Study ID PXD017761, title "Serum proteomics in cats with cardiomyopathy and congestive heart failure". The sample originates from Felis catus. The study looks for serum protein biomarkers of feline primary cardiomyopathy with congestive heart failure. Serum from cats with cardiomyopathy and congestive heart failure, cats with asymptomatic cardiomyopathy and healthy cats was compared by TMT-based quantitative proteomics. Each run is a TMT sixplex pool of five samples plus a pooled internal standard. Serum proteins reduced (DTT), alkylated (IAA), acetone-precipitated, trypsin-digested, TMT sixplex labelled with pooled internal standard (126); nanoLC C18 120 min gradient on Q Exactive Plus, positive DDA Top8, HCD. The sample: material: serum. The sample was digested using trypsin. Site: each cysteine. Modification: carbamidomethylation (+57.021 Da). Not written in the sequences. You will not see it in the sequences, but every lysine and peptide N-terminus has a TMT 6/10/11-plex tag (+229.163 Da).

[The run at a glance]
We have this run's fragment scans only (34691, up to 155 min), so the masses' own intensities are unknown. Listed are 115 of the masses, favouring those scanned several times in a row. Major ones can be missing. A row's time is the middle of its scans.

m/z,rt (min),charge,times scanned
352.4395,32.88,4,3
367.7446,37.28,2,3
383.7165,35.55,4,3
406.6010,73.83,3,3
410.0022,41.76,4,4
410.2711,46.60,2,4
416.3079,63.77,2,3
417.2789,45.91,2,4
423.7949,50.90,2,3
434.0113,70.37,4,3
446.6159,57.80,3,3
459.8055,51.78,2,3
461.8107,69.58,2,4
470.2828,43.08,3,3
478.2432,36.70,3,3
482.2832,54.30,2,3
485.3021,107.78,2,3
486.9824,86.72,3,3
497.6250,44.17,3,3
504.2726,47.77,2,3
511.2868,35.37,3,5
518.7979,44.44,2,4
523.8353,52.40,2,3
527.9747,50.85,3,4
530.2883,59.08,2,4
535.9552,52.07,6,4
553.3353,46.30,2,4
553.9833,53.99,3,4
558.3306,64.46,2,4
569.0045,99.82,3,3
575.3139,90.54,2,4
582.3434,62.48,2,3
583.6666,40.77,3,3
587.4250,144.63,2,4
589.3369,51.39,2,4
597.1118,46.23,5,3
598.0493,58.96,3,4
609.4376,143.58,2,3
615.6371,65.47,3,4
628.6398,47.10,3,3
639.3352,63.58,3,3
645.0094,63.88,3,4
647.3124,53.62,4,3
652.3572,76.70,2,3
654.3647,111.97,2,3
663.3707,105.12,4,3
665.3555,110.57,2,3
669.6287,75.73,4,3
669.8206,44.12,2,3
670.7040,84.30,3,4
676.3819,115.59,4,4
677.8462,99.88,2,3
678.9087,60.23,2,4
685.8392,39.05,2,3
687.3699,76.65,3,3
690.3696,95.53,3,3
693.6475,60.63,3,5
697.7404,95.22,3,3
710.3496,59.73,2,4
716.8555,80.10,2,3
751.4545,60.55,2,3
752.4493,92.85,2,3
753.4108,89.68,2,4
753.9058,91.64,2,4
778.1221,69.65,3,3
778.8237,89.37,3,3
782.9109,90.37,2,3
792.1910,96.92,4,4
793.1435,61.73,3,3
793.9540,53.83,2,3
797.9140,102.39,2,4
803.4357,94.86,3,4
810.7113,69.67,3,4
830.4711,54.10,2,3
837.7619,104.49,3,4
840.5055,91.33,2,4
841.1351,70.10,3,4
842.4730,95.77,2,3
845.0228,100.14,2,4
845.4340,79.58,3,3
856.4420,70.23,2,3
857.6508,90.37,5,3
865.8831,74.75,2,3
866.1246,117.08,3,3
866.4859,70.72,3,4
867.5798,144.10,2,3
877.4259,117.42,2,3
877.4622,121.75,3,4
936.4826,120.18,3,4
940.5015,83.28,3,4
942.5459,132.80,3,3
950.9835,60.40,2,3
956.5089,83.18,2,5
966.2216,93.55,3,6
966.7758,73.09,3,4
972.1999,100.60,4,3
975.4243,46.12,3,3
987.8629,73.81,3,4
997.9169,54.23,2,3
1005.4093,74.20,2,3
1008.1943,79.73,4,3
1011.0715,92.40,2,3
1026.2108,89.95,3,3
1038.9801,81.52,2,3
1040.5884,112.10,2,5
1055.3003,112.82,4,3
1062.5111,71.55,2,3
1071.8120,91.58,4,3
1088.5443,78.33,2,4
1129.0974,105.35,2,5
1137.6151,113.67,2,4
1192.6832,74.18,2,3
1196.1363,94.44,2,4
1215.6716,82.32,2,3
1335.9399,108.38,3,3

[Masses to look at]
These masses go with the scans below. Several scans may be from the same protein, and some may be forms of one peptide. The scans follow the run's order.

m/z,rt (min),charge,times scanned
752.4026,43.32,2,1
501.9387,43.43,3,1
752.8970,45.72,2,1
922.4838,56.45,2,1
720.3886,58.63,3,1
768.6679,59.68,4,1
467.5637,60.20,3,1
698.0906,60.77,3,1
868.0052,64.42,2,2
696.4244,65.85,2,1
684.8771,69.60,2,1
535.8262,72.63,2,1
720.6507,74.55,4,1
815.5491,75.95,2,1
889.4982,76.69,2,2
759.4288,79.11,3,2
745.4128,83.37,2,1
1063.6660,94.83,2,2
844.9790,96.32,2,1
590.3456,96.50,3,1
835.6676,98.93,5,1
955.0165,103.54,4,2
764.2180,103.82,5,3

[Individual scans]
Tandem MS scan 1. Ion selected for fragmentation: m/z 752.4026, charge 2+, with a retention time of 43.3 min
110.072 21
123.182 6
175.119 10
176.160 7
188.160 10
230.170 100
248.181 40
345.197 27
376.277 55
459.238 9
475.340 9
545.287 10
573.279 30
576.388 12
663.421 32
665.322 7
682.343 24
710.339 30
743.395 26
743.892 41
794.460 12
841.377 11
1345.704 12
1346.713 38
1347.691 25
Match: DNNHMSTVK 99%
Peak labels: 376.277 (y(1) +K) | 475.340 (y(2) +V) | 576.388 (y(3) +T) | 663.421 (y(4) +S) | 794.460 (y(5) +M) | 345.197 (b(1) +D) | 459.238 (b(2) +N) | 573.279 (b(3) +N) | 710.339 (b(4) +H) | 841.377 (b(5) +M) | 545.287 (a(3)) | 682.343 (a(4)) | 743.395 (p-H2O++) | 743.892 (p-NH3++) | 110.072 (imm H) | 230.170 (intact tag)

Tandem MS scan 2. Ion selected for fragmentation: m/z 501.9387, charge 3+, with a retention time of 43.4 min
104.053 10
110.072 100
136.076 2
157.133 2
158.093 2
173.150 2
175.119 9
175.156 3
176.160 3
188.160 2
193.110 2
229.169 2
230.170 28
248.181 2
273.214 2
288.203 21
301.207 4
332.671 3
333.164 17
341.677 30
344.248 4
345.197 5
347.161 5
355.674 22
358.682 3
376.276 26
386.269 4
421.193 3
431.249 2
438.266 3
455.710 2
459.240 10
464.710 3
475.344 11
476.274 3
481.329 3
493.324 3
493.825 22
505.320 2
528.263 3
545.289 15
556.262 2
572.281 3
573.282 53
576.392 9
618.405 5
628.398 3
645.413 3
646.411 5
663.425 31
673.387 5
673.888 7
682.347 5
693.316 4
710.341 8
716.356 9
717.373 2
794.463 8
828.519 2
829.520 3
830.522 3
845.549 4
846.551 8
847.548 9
The same neutral mass as scan 1, at another charge and at about the same time. Shared peaks include that scan's b(2), b(3), b(4), y(1), y(2), y(3), y(4) and y(5).
Match: DNNHMSTVK 99%
Peak labels: 376.276 (y(1) +K) | 475.344 (y(2) +V) | 576.392 (y(3) +T) | 663.425 (y(4) +S) | 794.463 (y(5) +M) | 345.197 (b(1) +D) | 459.240 (b(2) +N) | 573.282 (b(3) +N) | 710.341 (b(4) +H) | 355.674 (b(4)++) | 421.193 (b(5)++ +M) | 464.710 (b(6)++ +S) | 645.413 (y(4)-H2O) | 693.316 (b(4)-NH3) | 347.161 (b(4)-NH3++) | 455.710 (b(6)-H2O++) | 431.249 (a(2)) | 545.289 (a(3)) | 682.347 (a(4)) | 104.053 (imm M) | 110.072 (imm H) | 230.170 (intact tag)

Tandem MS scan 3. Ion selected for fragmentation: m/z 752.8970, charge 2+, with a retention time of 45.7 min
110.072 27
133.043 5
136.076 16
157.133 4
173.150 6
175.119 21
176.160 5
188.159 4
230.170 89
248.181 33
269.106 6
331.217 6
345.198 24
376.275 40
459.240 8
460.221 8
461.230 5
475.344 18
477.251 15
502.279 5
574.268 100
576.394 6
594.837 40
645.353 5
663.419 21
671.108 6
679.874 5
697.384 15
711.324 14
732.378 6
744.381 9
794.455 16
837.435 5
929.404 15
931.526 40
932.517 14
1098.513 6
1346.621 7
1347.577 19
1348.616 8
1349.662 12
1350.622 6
Compared with scan 2, this peptide measures about 0.99 Da heavier. Shared peaks include that scan's b(1), b(2), y(1), y(2), y(3), y(4) and y(5). Moved by the same mass: that scan's b(3) to 574.268, b(4) to 711.324.
Match: DNN[Deamidated]HMSTVK 95% / DN[Deamidated]NHMSTVK 5%
Peak labels (top candidate): 376.275 (y(1) +K) | 475.344 (y(2) +V) | 576.394 (y(3) +T) | 663.419 (y(4) +S) | 794.455 (y(5) +M) | 931.526 (y(6) +H) | 345.198 (b(1) +D) | 459.240 (b(2) +N) | 574.268 (b(3) +N[Deamidated]) | 711.324 (b(4) +H) | 929.404 (b(6) +MS) | 744.381 (p-NH3++) | 269.106 (HM internal) | 110.072 (imm H) | 230.170 (intact tag)

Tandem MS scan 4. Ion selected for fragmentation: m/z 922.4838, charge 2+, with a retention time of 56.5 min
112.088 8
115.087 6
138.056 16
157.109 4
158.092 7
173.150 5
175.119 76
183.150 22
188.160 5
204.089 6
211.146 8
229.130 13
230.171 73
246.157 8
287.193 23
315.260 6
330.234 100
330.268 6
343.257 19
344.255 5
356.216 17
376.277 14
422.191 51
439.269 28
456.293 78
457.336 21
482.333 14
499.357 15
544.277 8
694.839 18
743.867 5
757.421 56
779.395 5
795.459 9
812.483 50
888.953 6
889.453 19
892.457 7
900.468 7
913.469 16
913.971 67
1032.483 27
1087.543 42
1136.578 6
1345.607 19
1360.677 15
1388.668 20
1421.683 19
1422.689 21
Match: LRPTDCDATEPLAR 99%
Peak labels: 175.119 (y(1) +R) | 246.157 (y(2) +A) | 456.293 (y(4) +PL) | 757.421 (y(7) +ATE) | 1032.483 (y(9) +CD) | 1345.607 (y(12) +PTD) | 343.257 (b(1) +L) | 499.357 (b(2) +R) | 812.483 (b(5) +PTD) | 1087.543 (b(7) +CD) | 544.277 (b(7)++) | 1388.668 (b(10) +ATE) | 694.839 (b(10)++) | 157.109 (y(1)-H2O) | 158.092 (y(1)-NH3) | 229.130 (y(2)-NH3) | 439.269 (y(4)-NH3) | 482.333 (b(2)-NH3) | 795.459 (b(5)-NH3) | 315.260 (a(1)) | 1360.677 (a(10)) | 913.469 (p-H2O++) | 913.971 (p-NH3++) | 183.150 (PL-CO internal) | 211.146 (PL internal) | 112.088 (imm R-NH3) | 230.171 (intact tag)

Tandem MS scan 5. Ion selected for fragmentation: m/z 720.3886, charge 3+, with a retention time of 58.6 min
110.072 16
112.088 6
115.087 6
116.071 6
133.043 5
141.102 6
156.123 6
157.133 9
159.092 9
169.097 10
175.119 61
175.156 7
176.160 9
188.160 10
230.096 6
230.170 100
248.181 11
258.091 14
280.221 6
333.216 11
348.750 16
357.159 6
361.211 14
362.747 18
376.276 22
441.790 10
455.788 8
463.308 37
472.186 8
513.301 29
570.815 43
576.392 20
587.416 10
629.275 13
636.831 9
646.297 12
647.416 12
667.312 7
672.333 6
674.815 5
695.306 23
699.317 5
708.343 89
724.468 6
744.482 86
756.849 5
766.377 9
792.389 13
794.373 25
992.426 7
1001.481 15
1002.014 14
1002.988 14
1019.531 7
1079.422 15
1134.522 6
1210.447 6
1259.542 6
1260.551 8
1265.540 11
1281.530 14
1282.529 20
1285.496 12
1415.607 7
Match: KHWDDCDPALSK 99%
Peak labels: 376.276 (y(1) +K) | 463.308 (y(2) +S) | 576.392 (y(3) +L) | 744.482 (y(5) +PA) | 1019.531 (y(7) +CD) | 362.747 (b(2)++ +KH) | 455.788 (b(3)++ +W) | 513.301 (b(4)++ +D) | 570.815 (b(5)++ +D) | 708.343 (b(7)++ +CD) | 792.389 (b(9)++ +PA) | 110.072 (imm H) | 133.043 (imm C(cam)) | 159.092 (imm W) | 230.170 (intact tag)

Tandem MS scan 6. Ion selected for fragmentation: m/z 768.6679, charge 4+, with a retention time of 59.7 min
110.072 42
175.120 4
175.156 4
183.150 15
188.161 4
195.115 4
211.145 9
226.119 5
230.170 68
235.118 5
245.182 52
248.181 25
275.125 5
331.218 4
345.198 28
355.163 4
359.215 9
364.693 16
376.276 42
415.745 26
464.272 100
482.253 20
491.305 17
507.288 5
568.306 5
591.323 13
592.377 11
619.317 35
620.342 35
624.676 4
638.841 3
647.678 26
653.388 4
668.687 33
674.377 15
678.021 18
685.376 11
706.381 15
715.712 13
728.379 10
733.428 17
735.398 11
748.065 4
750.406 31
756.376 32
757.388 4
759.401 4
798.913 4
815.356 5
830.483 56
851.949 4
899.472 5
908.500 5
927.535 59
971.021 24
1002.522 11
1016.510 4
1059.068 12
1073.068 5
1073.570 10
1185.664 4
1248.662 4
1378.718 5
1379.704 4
Match: DHHHPHKPQELGCLPPLEDK 99%
Peak labels: 376.276 (y(1) +K) | 491.305 (y(2) +D) | 620.342 (y(3) +E) | 733.428 (y(4) +L) | 830.483 (y(5) +P) | 415.745 (y(5)++) | 927.535 (y(6) +P) | 464.272 (y(6)++) | 750.406 (y(11)++) | 345.198 (b(1) +D) | 482.253 (b(2) +H) | 619.317 (b(3) +H) | 756.376 (b(4) +H) | 674.377 (b(7)++ +PHK) | 624.676 (b(12)+++) | 1016.510 (b(13)++ +C) | 678.021 (b(13)+++) | 1073.068 (b(14)++ +L) | 715.712 (b(14)+++) | 748.065 (b(15)+++ +P) | 899.472 (b(19)+++) | 591.323 (a(3)) | 728.379 (a(4)) | 183.150 (LP-CO internal) | 195.115 (PP internal) | 211.145 (LP internal) | 226.119 (PQ internal) | 235.118 (HP internal) | 275.125 (HH internal) | 355.163 (PQE internal) | 592.377 (PHK internal) | 110.072 (imm H) | 230.170 (intact tag) | 1073.570 (b(14)++ isotope)

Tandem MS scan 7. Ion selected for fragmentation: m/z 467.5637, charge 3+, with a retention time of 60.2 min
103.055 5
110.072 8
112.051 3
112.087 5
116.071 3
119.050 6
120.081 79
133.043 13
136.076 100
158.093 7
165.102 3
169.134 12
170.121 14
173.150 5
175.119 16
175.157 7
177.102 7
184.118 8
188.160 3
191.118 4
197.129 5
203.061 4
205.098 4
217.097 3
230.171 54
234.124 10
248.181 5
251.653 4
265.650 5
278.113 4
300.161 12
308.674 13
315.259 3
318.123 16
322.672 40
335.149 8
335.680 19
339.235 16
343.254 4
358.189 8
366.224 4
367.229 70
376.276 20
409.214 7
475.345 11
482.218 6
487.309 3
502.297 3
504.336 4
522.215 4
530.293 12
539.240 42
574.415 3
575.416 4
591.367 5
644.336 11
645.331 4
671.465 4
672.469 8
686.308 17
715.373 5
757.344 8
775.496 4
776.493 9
Match: HYNAFGFCR 99%
Peak labels: 175.119 (y(1) +R) | 335.149 (y(2) +C) | 482.218 (y(3) +F) | 539.240 (y(4) +G) | 686.308 (y(5) +F) | 757.344 (y(6) +A) | 367.229 (b(1) +H) | 184.118 (b(1)++) | 530.293 (b(2) +Y) | 265.650 (b(2)++) | 644.336 (b(3) +N) | 322.672 (b(3)++) | 715.373 (b(4) +A) | 358.189 (b(4)++) | 158.093 (y(1)-NH3) | 318.123 (y(2)-NH3) | 522.215 (y(4)-NH3) | 339.235 (a(1)) | 502.297 (a(2)) | 177.102 (FG-CO internal) | 205.098 (FG internal) | 278.113 (YN internal) | 110.072 (imm H) | 112.087 (imm R-NH3) | 120.081 (imm F) | 133.043 (imm C(cam)) | 136.076 (imm Y) | 230.171 (intact tag)

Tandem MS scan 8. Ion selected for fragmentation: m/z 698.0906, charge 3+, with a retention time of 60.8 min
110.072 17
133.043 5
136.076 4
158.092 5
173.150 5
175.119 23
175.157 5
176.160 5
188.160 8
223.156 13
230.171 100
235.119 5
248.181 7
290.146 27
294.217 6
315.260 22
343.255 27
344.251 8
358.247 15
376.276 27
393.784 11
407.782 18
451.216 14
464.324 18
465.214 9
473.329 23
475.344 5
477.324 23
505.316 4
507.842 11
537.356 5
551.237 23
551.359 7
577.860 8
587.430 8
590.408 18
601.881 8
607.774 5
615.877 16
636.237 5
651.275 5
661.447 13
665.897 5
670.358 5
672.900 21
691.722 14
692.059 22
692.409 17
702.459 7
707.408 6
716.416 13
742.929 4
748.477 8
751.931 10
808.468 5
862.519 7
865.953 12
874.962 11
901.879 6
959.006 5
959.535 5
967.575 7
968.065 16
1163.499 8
Match: KQVLSSENSALTK 99%
Peak labels: 376.276 (y(1) +K) | 477.324 (y(2) +T) | 590.408 (y(3) +L) | 661.447 (y(4) +A) | 748.477 (y(5) +S) | 862.519 (y(6) +N) | 587.430 (b(1) +K) | 294.217 (b(1)++) | 358.247 (b(2)++ +Q) | 407.782 (b(3)++ +V) | 464.324 (b(4)++ +L) | 507.842 (b(5)++ +S) | 551.359 (b(6)++ +S) | 615.877 (b(7)++ +E) | 672.900 (b(8)++ +N) | 716.416 (b(9)++ +S) | 751.931 (b(10)++ +A) | 808.468 (b(11)++ +L) | 707.408 (b(9)-H2O++) | 742.929 (b(10)-H2O++) | 692.409 (p-NH3+++) | 230.171 (intact tag)

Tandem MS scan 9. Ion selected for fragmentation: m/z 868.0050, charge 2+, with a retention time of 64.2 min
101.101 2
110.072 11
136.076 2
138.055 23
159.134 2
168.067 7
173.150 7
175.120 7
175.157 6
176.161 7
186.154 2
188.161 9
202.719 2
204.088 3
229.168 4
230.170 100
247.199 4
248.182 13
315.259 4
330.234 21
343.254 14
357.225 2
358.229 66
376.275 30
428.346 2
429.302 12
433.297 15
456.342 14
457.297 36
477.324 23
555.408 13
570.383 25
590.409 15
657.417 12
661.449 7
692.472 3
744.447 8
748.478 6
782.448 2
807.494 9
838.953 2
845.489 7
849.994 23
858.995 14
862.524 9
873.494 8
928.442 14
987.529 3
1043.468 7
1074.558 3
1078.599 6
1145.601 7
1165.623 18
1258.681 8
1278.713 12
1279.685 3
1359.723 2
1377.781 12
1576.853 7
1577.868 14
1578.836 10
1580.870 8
Compared with scan 8, this peptide measures about 357.25 Da lighter. Shared peaks include that scan's y(1), y(2), y(3), y(4), y(5) and y(6).
Match: QVLSSENSALTK 99%
Peak labels: 376.275 (y(1) +K) | 477.324 (y(2) +T) | 590.409 (y(3) +L) | 661.449 (y(4) +A) | 748.478 (y(5) +S) | 862.524 (y(6) +N) | 1078.599 (y(8) +SE) | 1165.623 (y(9) +S) | 1278.713 (y(10) +L) | 1377.781 (y(11) +V) | 358.229 (b(1) +Q) | 457.297 (b(2) +V) | 570.383 (b(3) +L) | 657.417 (b(4) +S) | 744.447 (b(5) +S) | 873.494 (b(6) +E) | 987.529 (b(7) +N) | 1074.558 (b(8) +S) | 1145.601 (b(9) +A) | 1258.681 (b(10) +L) | 1359.723 (b(11) +T) | 845.489 (y(6)-NH3) | 330.234 (a(1)) | 429.302 (a(2)) | 858.995 (p-H2O++) | 230.170 (intact tag)

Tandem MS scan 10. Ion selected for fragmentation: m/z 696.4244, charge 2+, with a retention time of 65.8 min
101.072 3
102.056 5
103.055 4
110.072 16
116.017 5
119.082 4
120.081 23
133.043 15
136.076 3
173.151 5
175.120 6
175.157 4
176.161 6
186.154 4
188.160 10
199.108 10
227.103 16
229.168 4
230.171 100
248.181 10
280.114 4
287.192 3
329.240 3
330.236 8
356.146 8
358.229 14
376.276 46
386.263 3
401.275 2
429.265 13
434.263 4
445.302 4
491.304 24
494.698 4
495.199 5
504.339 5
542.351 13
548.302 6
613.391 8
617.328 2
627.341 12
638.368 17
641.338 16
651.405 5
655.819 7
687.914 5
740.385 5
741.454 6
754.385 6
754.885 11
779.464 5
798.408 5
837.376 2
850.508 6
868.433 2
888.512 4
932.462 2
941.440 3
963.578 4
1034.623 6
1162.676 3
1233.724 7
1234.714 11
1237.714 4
Match: QALAQFQK 99%
Peak labels: 376.276 (y(1) +K) | 504.339 (y(2) +Q) | 651.405 (y(3) +F) | 779.464 (y(4) +Q) | 850.508 (y(5) +A) | 963.578 (y(6) +L) | 1034.623 (y(7) +A) | 358.229 (b(1) +Q) | 429.265 (b(2) +A) | 542.351 (b(3) +L) | 613.391 (b(4) +A) | 741.454 (b(5) +Q) | 888.512 (b(6) +F) | 330.236 (a(1)) | 401.275 (a(2)) | 687.914 (p-NH3++) | 101.072 (imm Q) | 120.081 (imm F) | 230.171 (intact tag)

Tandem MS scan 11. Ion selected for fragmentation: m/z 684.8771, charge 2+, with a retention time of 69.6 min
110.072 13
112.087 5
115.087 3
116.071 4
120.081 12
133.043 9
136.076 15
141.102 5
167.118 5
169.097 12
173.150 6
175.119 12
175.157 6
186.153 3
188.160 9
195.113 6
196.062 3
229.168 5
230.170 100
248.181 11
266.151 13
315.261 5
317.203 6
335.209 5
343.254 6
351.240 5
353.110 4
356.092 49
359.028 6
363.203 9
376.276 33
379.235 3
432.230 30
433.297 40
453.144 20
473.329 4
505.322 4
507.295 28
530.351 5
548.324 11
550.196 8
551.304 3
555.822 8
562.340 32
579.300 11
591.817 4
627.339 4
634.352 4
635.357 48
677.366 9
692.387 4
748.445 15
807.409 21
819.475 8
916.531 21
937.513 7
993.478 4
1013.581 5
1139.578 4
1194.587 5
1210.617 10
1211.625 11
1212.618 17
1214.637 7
Match: SDFLDGEK 99%
Peak labels: 376.276 (y(1) +K) | 505.322 (y(2) +E) | 562.340 (y(3) +G) | 677.366 (y(4) +D) | 937.513 (y(6) +FL) | 317.203 (b(1) +S) | 432.230 (b(2) +D) | 579.300 (b(3) +F) | 692.387 (b(4) +L) | 807.409 (b(5) +D) | 993.478 (b(7) +GE) | 551.304 (a(3)) | 120.081 (imm F) | 230.170 (intact tag)

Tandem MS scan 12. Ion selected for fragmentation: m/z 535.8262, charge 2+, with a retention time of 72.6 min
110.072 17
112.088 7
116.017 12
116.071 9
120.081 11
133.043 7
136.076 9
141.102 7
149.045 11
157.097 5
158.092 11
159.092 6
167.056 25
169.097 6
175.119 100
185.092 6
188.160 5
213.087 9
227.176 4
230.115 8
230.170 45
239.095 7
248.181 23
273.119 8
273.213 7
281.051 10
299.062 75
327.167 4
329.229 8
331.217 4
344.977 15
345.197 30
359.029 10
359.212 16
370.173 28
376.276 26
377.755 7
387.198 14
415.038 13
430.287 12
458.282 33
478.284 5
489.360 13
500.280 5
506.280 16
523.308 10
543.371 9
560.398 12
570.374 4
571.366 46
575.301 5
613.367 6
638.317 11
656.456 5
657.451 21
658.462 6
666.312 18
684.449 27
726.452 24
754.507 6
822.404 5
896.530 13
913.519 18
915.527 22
Match: LDLLPDR 75% / DLLLPDR 15%
Peak labels (top candidate): 175.119 (y(1) +R) | 387.198 (y(3) +PD) | 500.280 (y(4) +L) | 613.367 (y(5) +L) | 458.282 (b(2) +LD) | 571.366 (b(3) +L) | 684.449 (b(4) +L) | 896.530 (b(6) +PD) | 158.092 (y(1)-NH3) | 273.119 (y(2)-NH3) | 370.173 (y(3)-NH3) | 430.287 (a(2)) | 543.371 (a(3)) | 656.456 (a(4)) | 112.088 (imm R-NH3) | 230.170 (intact tag)

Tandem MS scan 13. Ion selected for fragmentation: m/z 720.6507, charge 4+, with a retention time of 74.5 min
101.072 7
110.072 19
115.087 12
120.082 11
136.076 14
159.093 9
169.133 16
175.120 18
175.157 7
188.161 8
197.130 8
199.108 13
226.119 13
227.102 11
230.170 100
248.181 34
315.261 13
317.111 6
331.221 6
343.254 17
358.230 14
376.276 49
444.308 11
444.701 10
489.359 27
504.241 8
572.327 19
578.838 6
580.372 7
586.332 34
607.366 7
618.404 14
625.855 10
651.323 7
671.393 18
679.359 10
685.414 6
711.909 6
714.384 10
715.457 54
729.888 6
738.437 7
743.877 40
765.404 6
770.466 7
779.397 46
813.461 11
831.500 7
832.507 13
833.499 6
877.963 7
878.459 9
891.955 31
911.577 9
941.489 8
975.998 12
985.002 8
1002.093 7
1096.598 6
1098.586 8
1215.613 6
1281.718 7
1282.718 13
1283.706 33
Match: SQTDRPPFQAEAPQVSPVPELK 90%
Peak labels: 376.276 (y(1) +K) | 489.359 (y(2) +L) | 618.404 (y(3) +E) | 715.457 (y(4) +P) | 358.230 (y(4)++) | 911.577 (y(6) +PV) | 679.359 (b(10)++) | 743.877 (b(11)++ +E) | 779.397 (b(12)++ +A) | 891.955 (b(14)++ +PQ) | 941.489 (b(15)++ +V) | 985.002 (b(16)++ +S) | 975.998 (b(16)-H2O++) | 101.072 (imm Q) | 120.082 (imm F) | 230.170 (intact tag)

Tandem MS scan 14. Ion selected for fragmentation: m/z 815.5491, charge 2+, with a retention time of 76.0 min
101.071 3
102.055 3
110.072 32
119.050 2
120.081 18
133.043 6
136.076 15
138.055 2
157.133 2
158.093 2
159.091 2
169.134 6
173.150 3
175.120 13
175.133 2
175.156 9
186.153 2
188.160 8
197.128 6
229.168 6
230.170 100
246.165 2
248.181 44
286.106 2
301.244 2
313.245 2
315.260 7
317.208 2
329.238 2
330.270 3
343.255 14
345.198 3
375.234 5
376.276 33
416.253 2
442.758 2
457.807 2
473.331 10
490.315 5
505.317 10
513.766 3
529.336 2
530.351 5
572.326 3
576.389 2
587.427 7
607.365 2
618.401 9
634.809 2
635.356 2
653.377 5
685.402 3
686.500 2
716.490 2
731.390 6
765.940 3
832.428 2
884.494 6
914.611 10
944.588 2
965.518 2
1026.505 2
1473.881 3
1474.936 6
Match: KVLDLINK 90%
Peak labels: 376.276 (y(1) +K) | 490.315 (y(2) +N) | 716.490 (y(4) +LI) | 416.253 (y(5)++ +D) | 944.588 (y(6) +L) | 587.427 (b(1) +K) | 686.500 (b(2) +V) | 914.611 (b(4) +LD) | 457.807 (b(4)++) | 230.170 (intact tag)

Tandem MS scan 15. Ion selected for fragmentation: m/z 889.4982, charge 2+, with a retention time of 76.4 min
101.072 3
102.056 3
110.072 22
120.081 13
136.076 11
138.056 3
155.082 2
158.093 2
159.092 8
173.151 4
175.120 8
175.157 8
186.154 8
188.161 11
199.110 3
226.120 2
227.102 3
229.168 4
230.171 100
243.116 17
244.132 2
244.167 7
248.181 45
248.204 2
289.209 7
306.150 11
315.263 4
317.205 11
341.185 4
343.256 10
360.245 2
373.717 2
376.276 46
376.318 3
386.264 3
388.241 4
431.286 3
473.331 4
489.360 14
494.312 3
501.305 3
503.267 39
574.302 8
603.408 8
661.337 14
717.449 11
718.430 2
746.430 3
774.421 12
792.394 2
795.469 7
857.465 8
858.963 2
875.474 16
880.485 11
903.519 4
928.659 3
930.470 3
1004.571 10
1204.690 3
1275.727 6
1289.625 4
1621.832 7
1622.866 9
Match: SADASLTWNNLK 75% / another sequence or form 25%
Peak labels: 376.276 (y(1) +K) | 489.360 (y(2) +L) | 603.408 (y(3) +N) | 717.449 (y(4) +N) | 903.519 (y(5) +W) | 1004.571 (y(6) +T) | 1204.690 (y(8) +SL) | 1275.727 (y(9) +A) | 317.205 (b(1) +S) | 388.241 (b(2) +A) | 503.267 (b(3) +D) | 574.302 (b(4) +A) | 661.337 (b(5) +S) | 774.421 (b(6) +L) | 875.474 (b(7) +T) | 1289.625 (b(10) +WNN) | 857.465 (b(7)-H2O) | 289.209 (a(1)) | 360.245 (a(2)) | 746.430 (a(6)) | 880.485 (p-H2O++) | 159.092 (imm W) | 230.171 (intact tag)

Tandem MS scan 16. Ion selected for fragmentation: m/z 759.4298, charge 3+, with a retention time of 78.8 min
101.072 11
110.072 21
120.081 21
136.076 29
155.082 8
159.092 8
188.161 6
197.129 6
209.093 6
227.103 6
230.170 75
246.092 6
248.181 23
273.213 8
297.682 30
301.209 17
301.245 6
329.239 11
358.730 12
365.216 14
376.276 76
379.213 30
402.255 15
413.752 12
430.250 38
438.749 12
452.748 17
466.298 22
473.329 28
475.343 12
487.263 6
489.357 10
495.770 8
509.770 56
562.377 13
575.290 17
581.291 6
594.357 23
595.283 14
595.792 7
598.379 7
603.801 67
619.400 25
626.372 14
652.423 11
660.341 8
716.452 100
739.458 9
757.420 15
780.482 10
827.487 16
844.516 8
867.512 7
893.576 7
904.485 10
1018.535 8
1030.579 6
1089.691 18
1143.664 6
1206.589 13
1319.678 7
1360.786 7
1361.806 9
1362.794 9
Match: VHQYFNMGLIQPGSVK 99%
Peak labels: 376.276 (y(1) +K) | 475.343 (y(2) +V) | 562.377 (y(3) +S) | 619.400 (y(4) +G) | 716.452 (y(5) +P) | 358.730 (y(5)++) | 844.516 (y(6) +Q) | 329.239 (b(1) +V) | 466.298 (b(2) +H) | 594.357 (b(3) +Q) | 297.682 (b(3)++) | 757.420 (b(4) +Y) | 379.213 (b(4)++) | 904.485 (b(5) +F) | 452.748 (b(5)++) | 1018.535 (b(6) +N) | 509.770 (b(6)++) | 575.290 (b(7)++ +M) | 1206.589 (b(8) +G) | 603.801 (b(8)++) | 1319.678 (b(9) +L) | 660.341 (b(9)++) | 827.487 (y(6)-NH3) | 413.752 (y(6)-H2O++) | 595.283 (b(8)-NH3++) | 301.245 (a(1)) | 155.082 (PG internal) | 246.092 (NM internal) | 101.072 (imm Q) | 110.072 (imm H) | 120.081 (imm F) | 136.076 (imm Y) | 230.170 (intact tag)
Probably co-isolated: AEPVIQYLK (2+, m/z 759.97): 430.250 (b(2)) | 489.357 (y(2)) | 626.372 (b(4)) | 652.423 (y(3)) | 739.458 (b(5)) | 780.482 (y(4)) | 867.512 (b(6)) | 1030.579 (b(7)) | 1089.691 (y(7)) | 1143.664 (b(8))

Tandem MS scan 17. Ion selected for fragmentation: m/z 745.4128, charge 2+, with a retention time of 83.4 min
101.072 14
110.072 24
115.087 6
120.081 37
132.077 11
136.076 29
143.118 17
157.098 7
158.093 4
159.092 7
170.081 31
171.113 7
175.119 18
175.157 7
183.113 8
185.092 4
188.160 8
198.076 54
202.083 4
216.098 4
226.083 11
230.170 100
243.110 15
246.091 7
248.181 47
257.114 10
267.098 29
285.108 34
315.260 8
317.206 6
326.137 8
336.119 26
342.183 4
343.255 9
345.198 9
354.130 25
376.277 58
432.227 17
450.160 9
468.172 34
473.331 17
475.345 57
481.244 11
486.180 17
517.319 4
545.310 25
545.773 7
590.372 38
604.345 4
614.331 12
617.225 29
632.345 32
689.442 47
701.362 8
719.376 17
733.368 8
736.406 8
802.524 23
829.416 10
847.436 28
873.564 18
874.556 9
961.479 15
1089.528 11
Match: DSLSSQNQVGIL 90%
Peak labels: 345.198 (b(1) +D) | 432.227 (b(2) +S) | 545.310 (b(3) +L) | 632.345 (b(4) +S) | 719.376 (b(5) +S) | 847.436 (b(6) +Q) | 961.479 (b(7) +N) | 1089.528 (b(8) +Q) | 614.331 (b(4)-H2O) | 701.362 (b(5)-H2O) | 829.416 (b(6)-H2O) | 317.206 (a(1)) | 517.319 (a(3)) | 604.345 (a(4)) | 736.406 (p-H2O++) | 101.072 (imm Q) | 230.170 (intact tag)

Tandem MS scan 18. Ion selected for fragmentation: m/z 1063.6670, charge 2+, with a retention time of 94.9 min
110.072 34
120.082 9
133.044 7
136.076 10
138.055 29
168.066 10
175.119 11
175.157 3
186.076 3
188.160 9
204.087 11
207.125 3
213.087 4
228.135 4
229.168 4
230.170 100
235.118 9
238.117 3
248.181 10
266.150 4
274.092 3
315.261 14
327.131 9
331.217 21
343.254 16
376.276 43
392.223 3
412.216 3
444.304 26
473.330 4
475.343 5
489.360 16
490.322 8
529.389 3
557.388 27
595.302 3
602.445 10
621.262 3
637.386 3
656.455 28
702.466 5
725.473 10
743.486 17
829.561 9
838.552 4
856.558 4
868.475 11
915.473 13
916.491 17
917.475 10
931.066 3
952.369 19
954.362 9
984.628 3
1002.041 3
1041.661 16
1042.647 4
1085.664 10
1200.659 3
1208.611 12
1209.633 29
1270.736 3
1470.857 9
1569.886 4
Match: TIIVSIQTPDNILIK 99%
Peak labels: 376.276 (y(1) +K) | 489.360 (y(2) +I) | 602.445 (y(3) +L) | 829.561 (y(5) +NI) | 1041.661 (y(7) +PD) | 1270.736 (y(9) +QT) | 1470.857 (y(11) +SI) | 331.217 (b(1) +T) | 444.304 (b(2) +I) | 557.388 (b(3) +I) | 656.455 (b(4) +V) | 743.486 (b(5) +S) | 856.558 (b(6) +I) | 984.628 (b(7) +Q) | 1085.664 (b(8) +T) | 725.473 (b(5)-H2O) | 838.552 (b(6)-H2O) | 529.389 (a(3)) | 327.131 (PDN internal) | 230.170 (intact tag)

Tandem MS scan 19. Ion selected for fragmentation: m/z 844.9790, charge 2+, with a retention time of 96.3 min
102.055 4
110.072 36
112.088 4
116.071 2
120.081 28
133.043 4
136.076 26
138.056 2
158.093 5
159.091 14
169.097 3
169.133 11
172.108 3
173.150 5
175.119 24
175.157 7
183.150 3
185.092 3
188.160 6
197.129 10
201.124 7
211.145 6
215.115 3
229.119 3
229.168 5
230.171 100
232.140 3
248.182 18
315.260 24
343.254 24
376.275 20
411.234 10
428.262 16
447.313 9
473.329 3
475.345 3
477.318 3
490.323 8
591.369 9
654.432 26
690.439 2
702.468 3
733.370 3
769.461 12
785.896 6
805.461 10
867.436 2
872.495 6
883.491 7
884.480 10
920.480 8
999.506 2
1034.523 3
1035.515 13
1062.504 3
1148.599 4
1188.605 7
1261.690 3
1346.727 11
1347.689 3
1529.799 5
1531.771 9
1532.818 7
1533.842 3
Match: IFTVDN[Deamidated]DLLPVGR 99%
Peak labels: 175.119 (y(1) +R) | 232.140 (y(2) +G) | 428.262 (y(4) +PV) | 654.432 (y(6) +LL) | 769.461 (y(7) +D) | 884.480 (y(8) +N[Deamidated]) | 999.506 (y(9) +D) | 343.254 (b(1) +I) | 490.323 (b(2) +F) | 591.369 (b(3) +T) | 690.439 (b(4) +V) | 805.461 (b(5) +D) | 920.480 (b(6) +N[Deamidated]) | 1035.515 (b(7) +D) | 1148.599 (b(8) +L) | 1261.690 (b(9) +L) | 158.093 (y(1)-NH3) | 215.115 (y(2)-NH3) | 411.234 (y(4)-NH3) | 315.260 (a(1)) | 112.088 (imm R-NH3) | 120.081 (imm F) | 230.171 (intact tag)

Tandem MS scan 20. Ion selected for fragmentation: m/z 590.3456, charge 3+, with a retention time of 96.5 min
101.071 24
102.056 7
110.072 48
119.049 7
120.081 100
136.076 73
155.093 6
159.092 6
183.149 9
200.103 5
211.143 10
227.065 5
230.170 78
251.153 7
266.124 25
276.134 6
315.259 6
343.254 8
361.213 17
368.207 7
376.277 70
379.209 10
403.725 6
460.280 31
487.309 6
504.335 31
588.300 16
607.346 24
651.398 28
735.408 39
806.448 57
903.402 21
Compared with scan 10, the neutral mass is about 377.18 Da heavier. Recurring here: that scan's y(1), y(2) and y(3). Shifted by that mass: scan 10's b(1) to 735.408 (b(4) here), b(2) to 806.448 (b(5) here).
Match: MVFQALAQFQK 99%
Peak labels: 376.277 (y(1) +K) | 504.335 (y(2) +Q) | 651.398 (y(3) +F) | 361.213 (b(1) +M) | 460.280 (b(2) +V) | 607.346 (b(3) +F) | 735.408 (b(4) +Q) | 806.448 (b(5) +A) | 487.309 (y(2)-NH3) | 200.103 (QA internal) | 276.134 (FQ internal) | 101.071 (imm Q) | 120.081 (imm F) | 230.170 (intact tag)

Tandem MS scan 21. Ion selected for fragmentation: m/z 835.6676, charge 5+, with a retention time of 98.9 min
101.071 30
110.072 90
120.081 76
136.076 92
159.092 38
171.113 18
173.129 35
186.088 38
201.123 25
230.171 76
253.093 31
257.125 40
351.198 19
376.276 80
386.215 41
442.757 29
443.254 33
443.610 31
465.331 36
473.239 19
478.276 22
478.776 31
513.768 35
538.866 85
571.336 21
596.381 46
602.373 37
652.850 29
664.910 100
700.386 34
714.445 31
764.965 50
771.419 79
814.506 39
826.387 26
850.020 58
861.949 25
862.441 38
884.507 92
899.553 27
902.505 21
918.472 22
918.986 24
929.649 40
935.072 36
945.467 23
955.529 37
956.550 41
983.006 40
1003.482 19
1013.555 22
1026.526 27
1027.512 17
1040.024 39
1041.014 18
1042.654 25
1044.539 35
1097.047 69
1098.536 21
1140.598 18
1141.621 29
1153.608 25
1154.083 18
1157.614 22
Match: LENEETVLLEAHDLENNIAVAVTVHDFPVKK 99%
Peak labels: 376.276 (y(1) +K) | 929.649 (y(4) +PVK) | 465.331 (y(4)++) | 538.866 (y(5)++ +F) | 596.381 (y(6)++ +D) | 664.910 (y(7)++ +H) | 443.610 (y(7)+++) | 714.445 (y(8)++ +V) | 764.965 (y(9)++ +T) | 814.506 (y(10)++ +V) | 850.020 (y(11)++ +A) | 899.553 (y(12)++ +V) | 935.072 (y(13)++ +A) | 945.467 (b(6)) | 1044.539 (b(7) +V) | 1157.614 (b(8) +L) | 861.949 (b(13)++) | 918.472 (b(14)++ +L) | 983.006 (b(15)++ +E) | 1040.024 (b(16)++ +N) | 1097.047 (b(17)++ +N) | 1153.608 (b(18)++ +I) | 1026.526 (b(7)-H2O) | 1027.512 (b(7)-NH3) | 1140.598 (b(8)-NH3) | 171.113 (AV internal) | 173.129 (TV-CO internal) | 201.123 (TV internal) | 253.093 (HD internal) | 443.254 (ETVL internal) | 110.072 (imm H) | 120.081 (imm F) | 230.171 (intact tag)

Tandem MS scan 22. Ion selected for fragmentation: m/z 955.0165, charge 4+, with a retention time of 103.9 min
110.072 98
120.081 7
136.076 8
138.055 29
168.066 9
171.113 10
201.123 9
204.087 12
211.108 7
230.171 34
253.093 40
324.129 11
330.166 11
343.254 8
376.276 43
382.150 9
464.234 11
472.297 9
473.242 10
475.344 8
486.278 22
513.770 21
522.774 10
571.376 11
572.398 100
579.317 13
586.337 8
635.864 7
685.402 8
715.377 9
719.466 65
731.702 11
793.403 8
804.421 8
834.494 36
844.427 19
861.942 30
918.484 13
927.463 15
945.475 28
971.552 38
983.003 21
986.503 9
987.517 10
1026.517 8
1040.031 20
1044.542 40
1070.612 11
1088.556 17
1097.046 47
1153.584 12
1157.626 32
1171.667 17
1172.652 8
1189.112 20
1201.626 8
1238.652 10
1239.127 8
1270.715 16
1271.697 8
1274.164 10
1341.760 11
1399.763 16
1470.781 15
Compared with scan 21, this peptide measures about 357.26 Da lighter. The peaks in common include scan 21's b(8), b(13)++, b(14)++, b(15)++, b(16)++, b(17)++, b(18)++ and y(1). Shifted by that mass, divided by the ion's charge: scan 21's y(4) to 572.398 (y(3) here), y(7)++ to 486.278 (y(6)++ here), y(10)++ to 635.864 (y(9)++ here).
Match: LENEETVLLEAHDLENNIAVAVTVHDFPVK 99%
Peak labels: 376.276 (y(1) +K) | 475.344 (y(2) +V) | 572.398 (y(3) +P) | 719.466 (y(4) +F) | 834.494 (y(5) +D) | 971.552 (y(6) +H) | 486.278 (y(6)++) | 1070.612 (y(7) +V) | 1171.667 (y(8) +T) | 635.864 (y(9)++ +V) | 1341.760 (y(10) +A) | 343.254 (b(1) +L) | 472.297 (b(2) +E) | 586.337 (b(3) +N) | 715.377 (b(4) +E) | 844.427 (b(5) +E) | 945.475 (b(6) +T) | 1044.542 (b(7) +V) | 1157.626 (b(8) +L) | 1270.715 (b(9) +L) | 1399.763 (b(10) +E) | 1470.781 (b(11) +A) | 804.421 (b(12)++ +H) | 861.942 (b(13)++ +D) | 918.484 (b(14)++ +L) | 983.003 (b(15)++ +E) | 1040.031 (b(16)++ +N) | 1097.046 (b(17)++ +N) | 1153.584 (b(18)++ +I) | 1189.112 (b(19)++ +A) | 1238.652 (b(20)++ +V) | 1274.164 (b(21)++ +A) | 927.463 (b(6)-H2O) | 1026.517 (b(7)-H2O) | 171.113 (AV internal) | 201.123 (TV internal) | 253.093 (HD internal) | 324.129 (AHD internal) | 330.166 (ETV internal) | 110.072 (imm H) | 120.081 (imm F) | 230.171 (intact tag)

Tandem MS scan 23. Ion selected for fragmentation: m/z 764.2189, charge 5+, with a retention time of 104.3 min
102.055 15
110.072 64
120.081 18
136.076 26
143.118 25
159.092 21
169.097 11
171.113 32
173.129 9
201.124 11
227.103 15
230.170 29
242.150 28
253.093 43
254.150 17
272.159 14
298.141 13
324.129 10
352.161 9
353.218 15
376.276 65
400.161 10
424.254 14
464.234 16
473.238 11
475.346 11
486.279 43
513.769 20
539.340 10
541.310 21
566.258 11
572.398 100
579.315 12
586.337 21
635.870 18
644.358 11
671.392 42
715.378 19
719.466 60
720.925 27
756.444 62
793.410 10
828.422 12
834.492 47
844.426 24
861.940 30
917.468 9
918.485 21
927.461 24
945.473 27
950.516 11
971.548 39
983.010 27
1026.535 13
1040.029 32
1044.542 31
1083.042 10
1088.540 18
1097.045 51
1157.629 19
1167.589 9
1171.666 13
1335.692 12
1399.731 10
The same neutral mass as scan 22, in a different charge state and at about the same time. Recurring here: that scan's y(2), y(3), y(4), y(5), y(6), y(6)++, y(8) and y(9)++.
Match: LENEETVLLEAHDLENNIAVAVTVHDFPVK 99%
Peak labels: 376.276 (y(1) +K) | 475.346 (y(2) +V) | 572.398 (y(3) +P) | 719.466 (y(4) +F) | 834.492 (y(5) +D) | 971.548 (y(6) +H) | 486.279 (y(6)++) | 1171.666 (y(8) +TV) | 635.870 (y(9)++ +V) | 424.254 (y(9)+++) | 671.392 (y(10)++ +A) | 720.925 (y(11)++ +V) | 756.444 (y(12)++ +A) | 586.337 (b(3) +LEN) | 715.378 (b(4) +E) | 844.426 (b(5) +E) | 945.473 (b(6) +T) | 1044.542 (b(7) +V) | 1157.629 (b(8) +L) | 861.940 (b(13)++) | 918.485 (b(14)++ +L) | 983.010 (b(15)++ +E) | 1040.029 (b(16)++ +N) | 1097.045 (b(17)++ +N) | 927.461 (b(6)-H2O) | 1026.535 (b(7)-H2O) | 1088.540 (b(17)-NH3++) | 143.118 (AV-CO internal) | 171.113 (AV internal) | 173.129 (TV-CO internal) | 201.124 (TV internal) | 242.150 (AVA internal) | 253.093 (HD internal) | 254.150 (AVT-H2O internal) | 272.159 (AVT internal) | 324.129 (AHD internal) | 352.161 (VHD internal) | 400.161 (HDF internal) | 102.055 (imm E) | 110.072 (imm H) | 120.081 (imm F) | 230.170 (intact tag)

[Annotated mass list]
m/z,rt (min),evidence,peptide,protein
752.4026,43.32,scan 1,DNNHMSTVK,Complement C3 (A0ABI8ASN1)
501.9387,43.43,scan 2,DNNHMSTVK,Complement C3 (A0ABI8ASN1)
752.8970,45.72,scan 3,DNN[Deamidated]HMSTVK (site uncertain),Complement C3 (A0ABI8ASN1)
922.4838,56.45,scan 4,LRPTDCDATEPLAR,HRG
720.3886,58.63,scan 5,KHWDDCDPALSK,HRG
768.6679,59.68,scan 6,DHHHPHKPQELGCLPPLEDK,HRG
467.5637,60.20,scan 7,HYNAFGFCR,HRG
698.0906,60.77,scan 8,KQVLSSENSALTK,Complement C3 (A0ABI8ASN1)
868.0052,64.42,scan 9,QVLSSENSALTK,Complement C3 (A0ABI8ASN1)
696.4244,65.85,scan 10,QALAQFQK,a variant or close relative of Complement C3 (A0ABI8ASN1)
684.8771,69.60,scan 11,SDFLDGEK,HRG
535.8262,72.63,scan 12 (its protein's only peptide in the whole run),LDLLPDR (uncertain),"ADAL, if the peptide is right (rests on one peptide)"
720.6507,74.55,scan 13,SQTDRPPFQAEAPQVSPVPELK,HRG
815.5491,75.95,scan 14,KVLDLINK,HRG
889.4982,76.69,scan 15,SADASLTWNNLK (uncertain),-
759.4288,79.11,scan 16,VHQYFNMGLIQPGSVK,a variant or close relative of Complement C3 (A0ABI8ASN1)
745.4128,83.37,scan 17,DSLSSQNQVGIL,Complement C3 (A0ABI8ASN1)
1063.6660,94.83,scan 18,TIIVSIQTPDNILIK,Complement C3 (A0ABI8ASN1)
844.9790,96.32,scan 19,IFTVDN[Deamidated]DLLPVGR,Complement C3 (A0ABI8ASN1)
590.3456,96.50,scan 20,MVFQALAQFQK,a variant or close relative of Complement C3 (A0ABI8ASN1)
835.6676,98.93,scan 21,LENEETVLLEAHDLENNIAVAVTVHDFPVKK,Complement C3 (A0ABI8ASN1)
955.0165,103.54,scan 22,LENEETVLLEAHDLENNIAVAVTVHDFPVK,Complement C3 (A0ABI8ASN1)
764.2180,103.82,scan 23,LENEETVLLEAHDLENNIAVAVTVHDFPVK,Complement C3 (A0ABI8ASN1)

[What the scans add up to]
- Scans 1, 2, 3, 8, 9, 10, 16, 17, 18, 19, 20, 21, 22 and 23: 11 peptides of Complement C3 (C3, A0ABI8ASN1) or of its close relatives.
- Scans 4, 5, 6, 7, 11, 13 and 14: 7 peptides of Histidine-rich glycoprotein (HRG, A0ABI7ZG80). These scans cover residues 36-57, 101-112, 228-236, 302-343 and 561-568 of its 571 residues.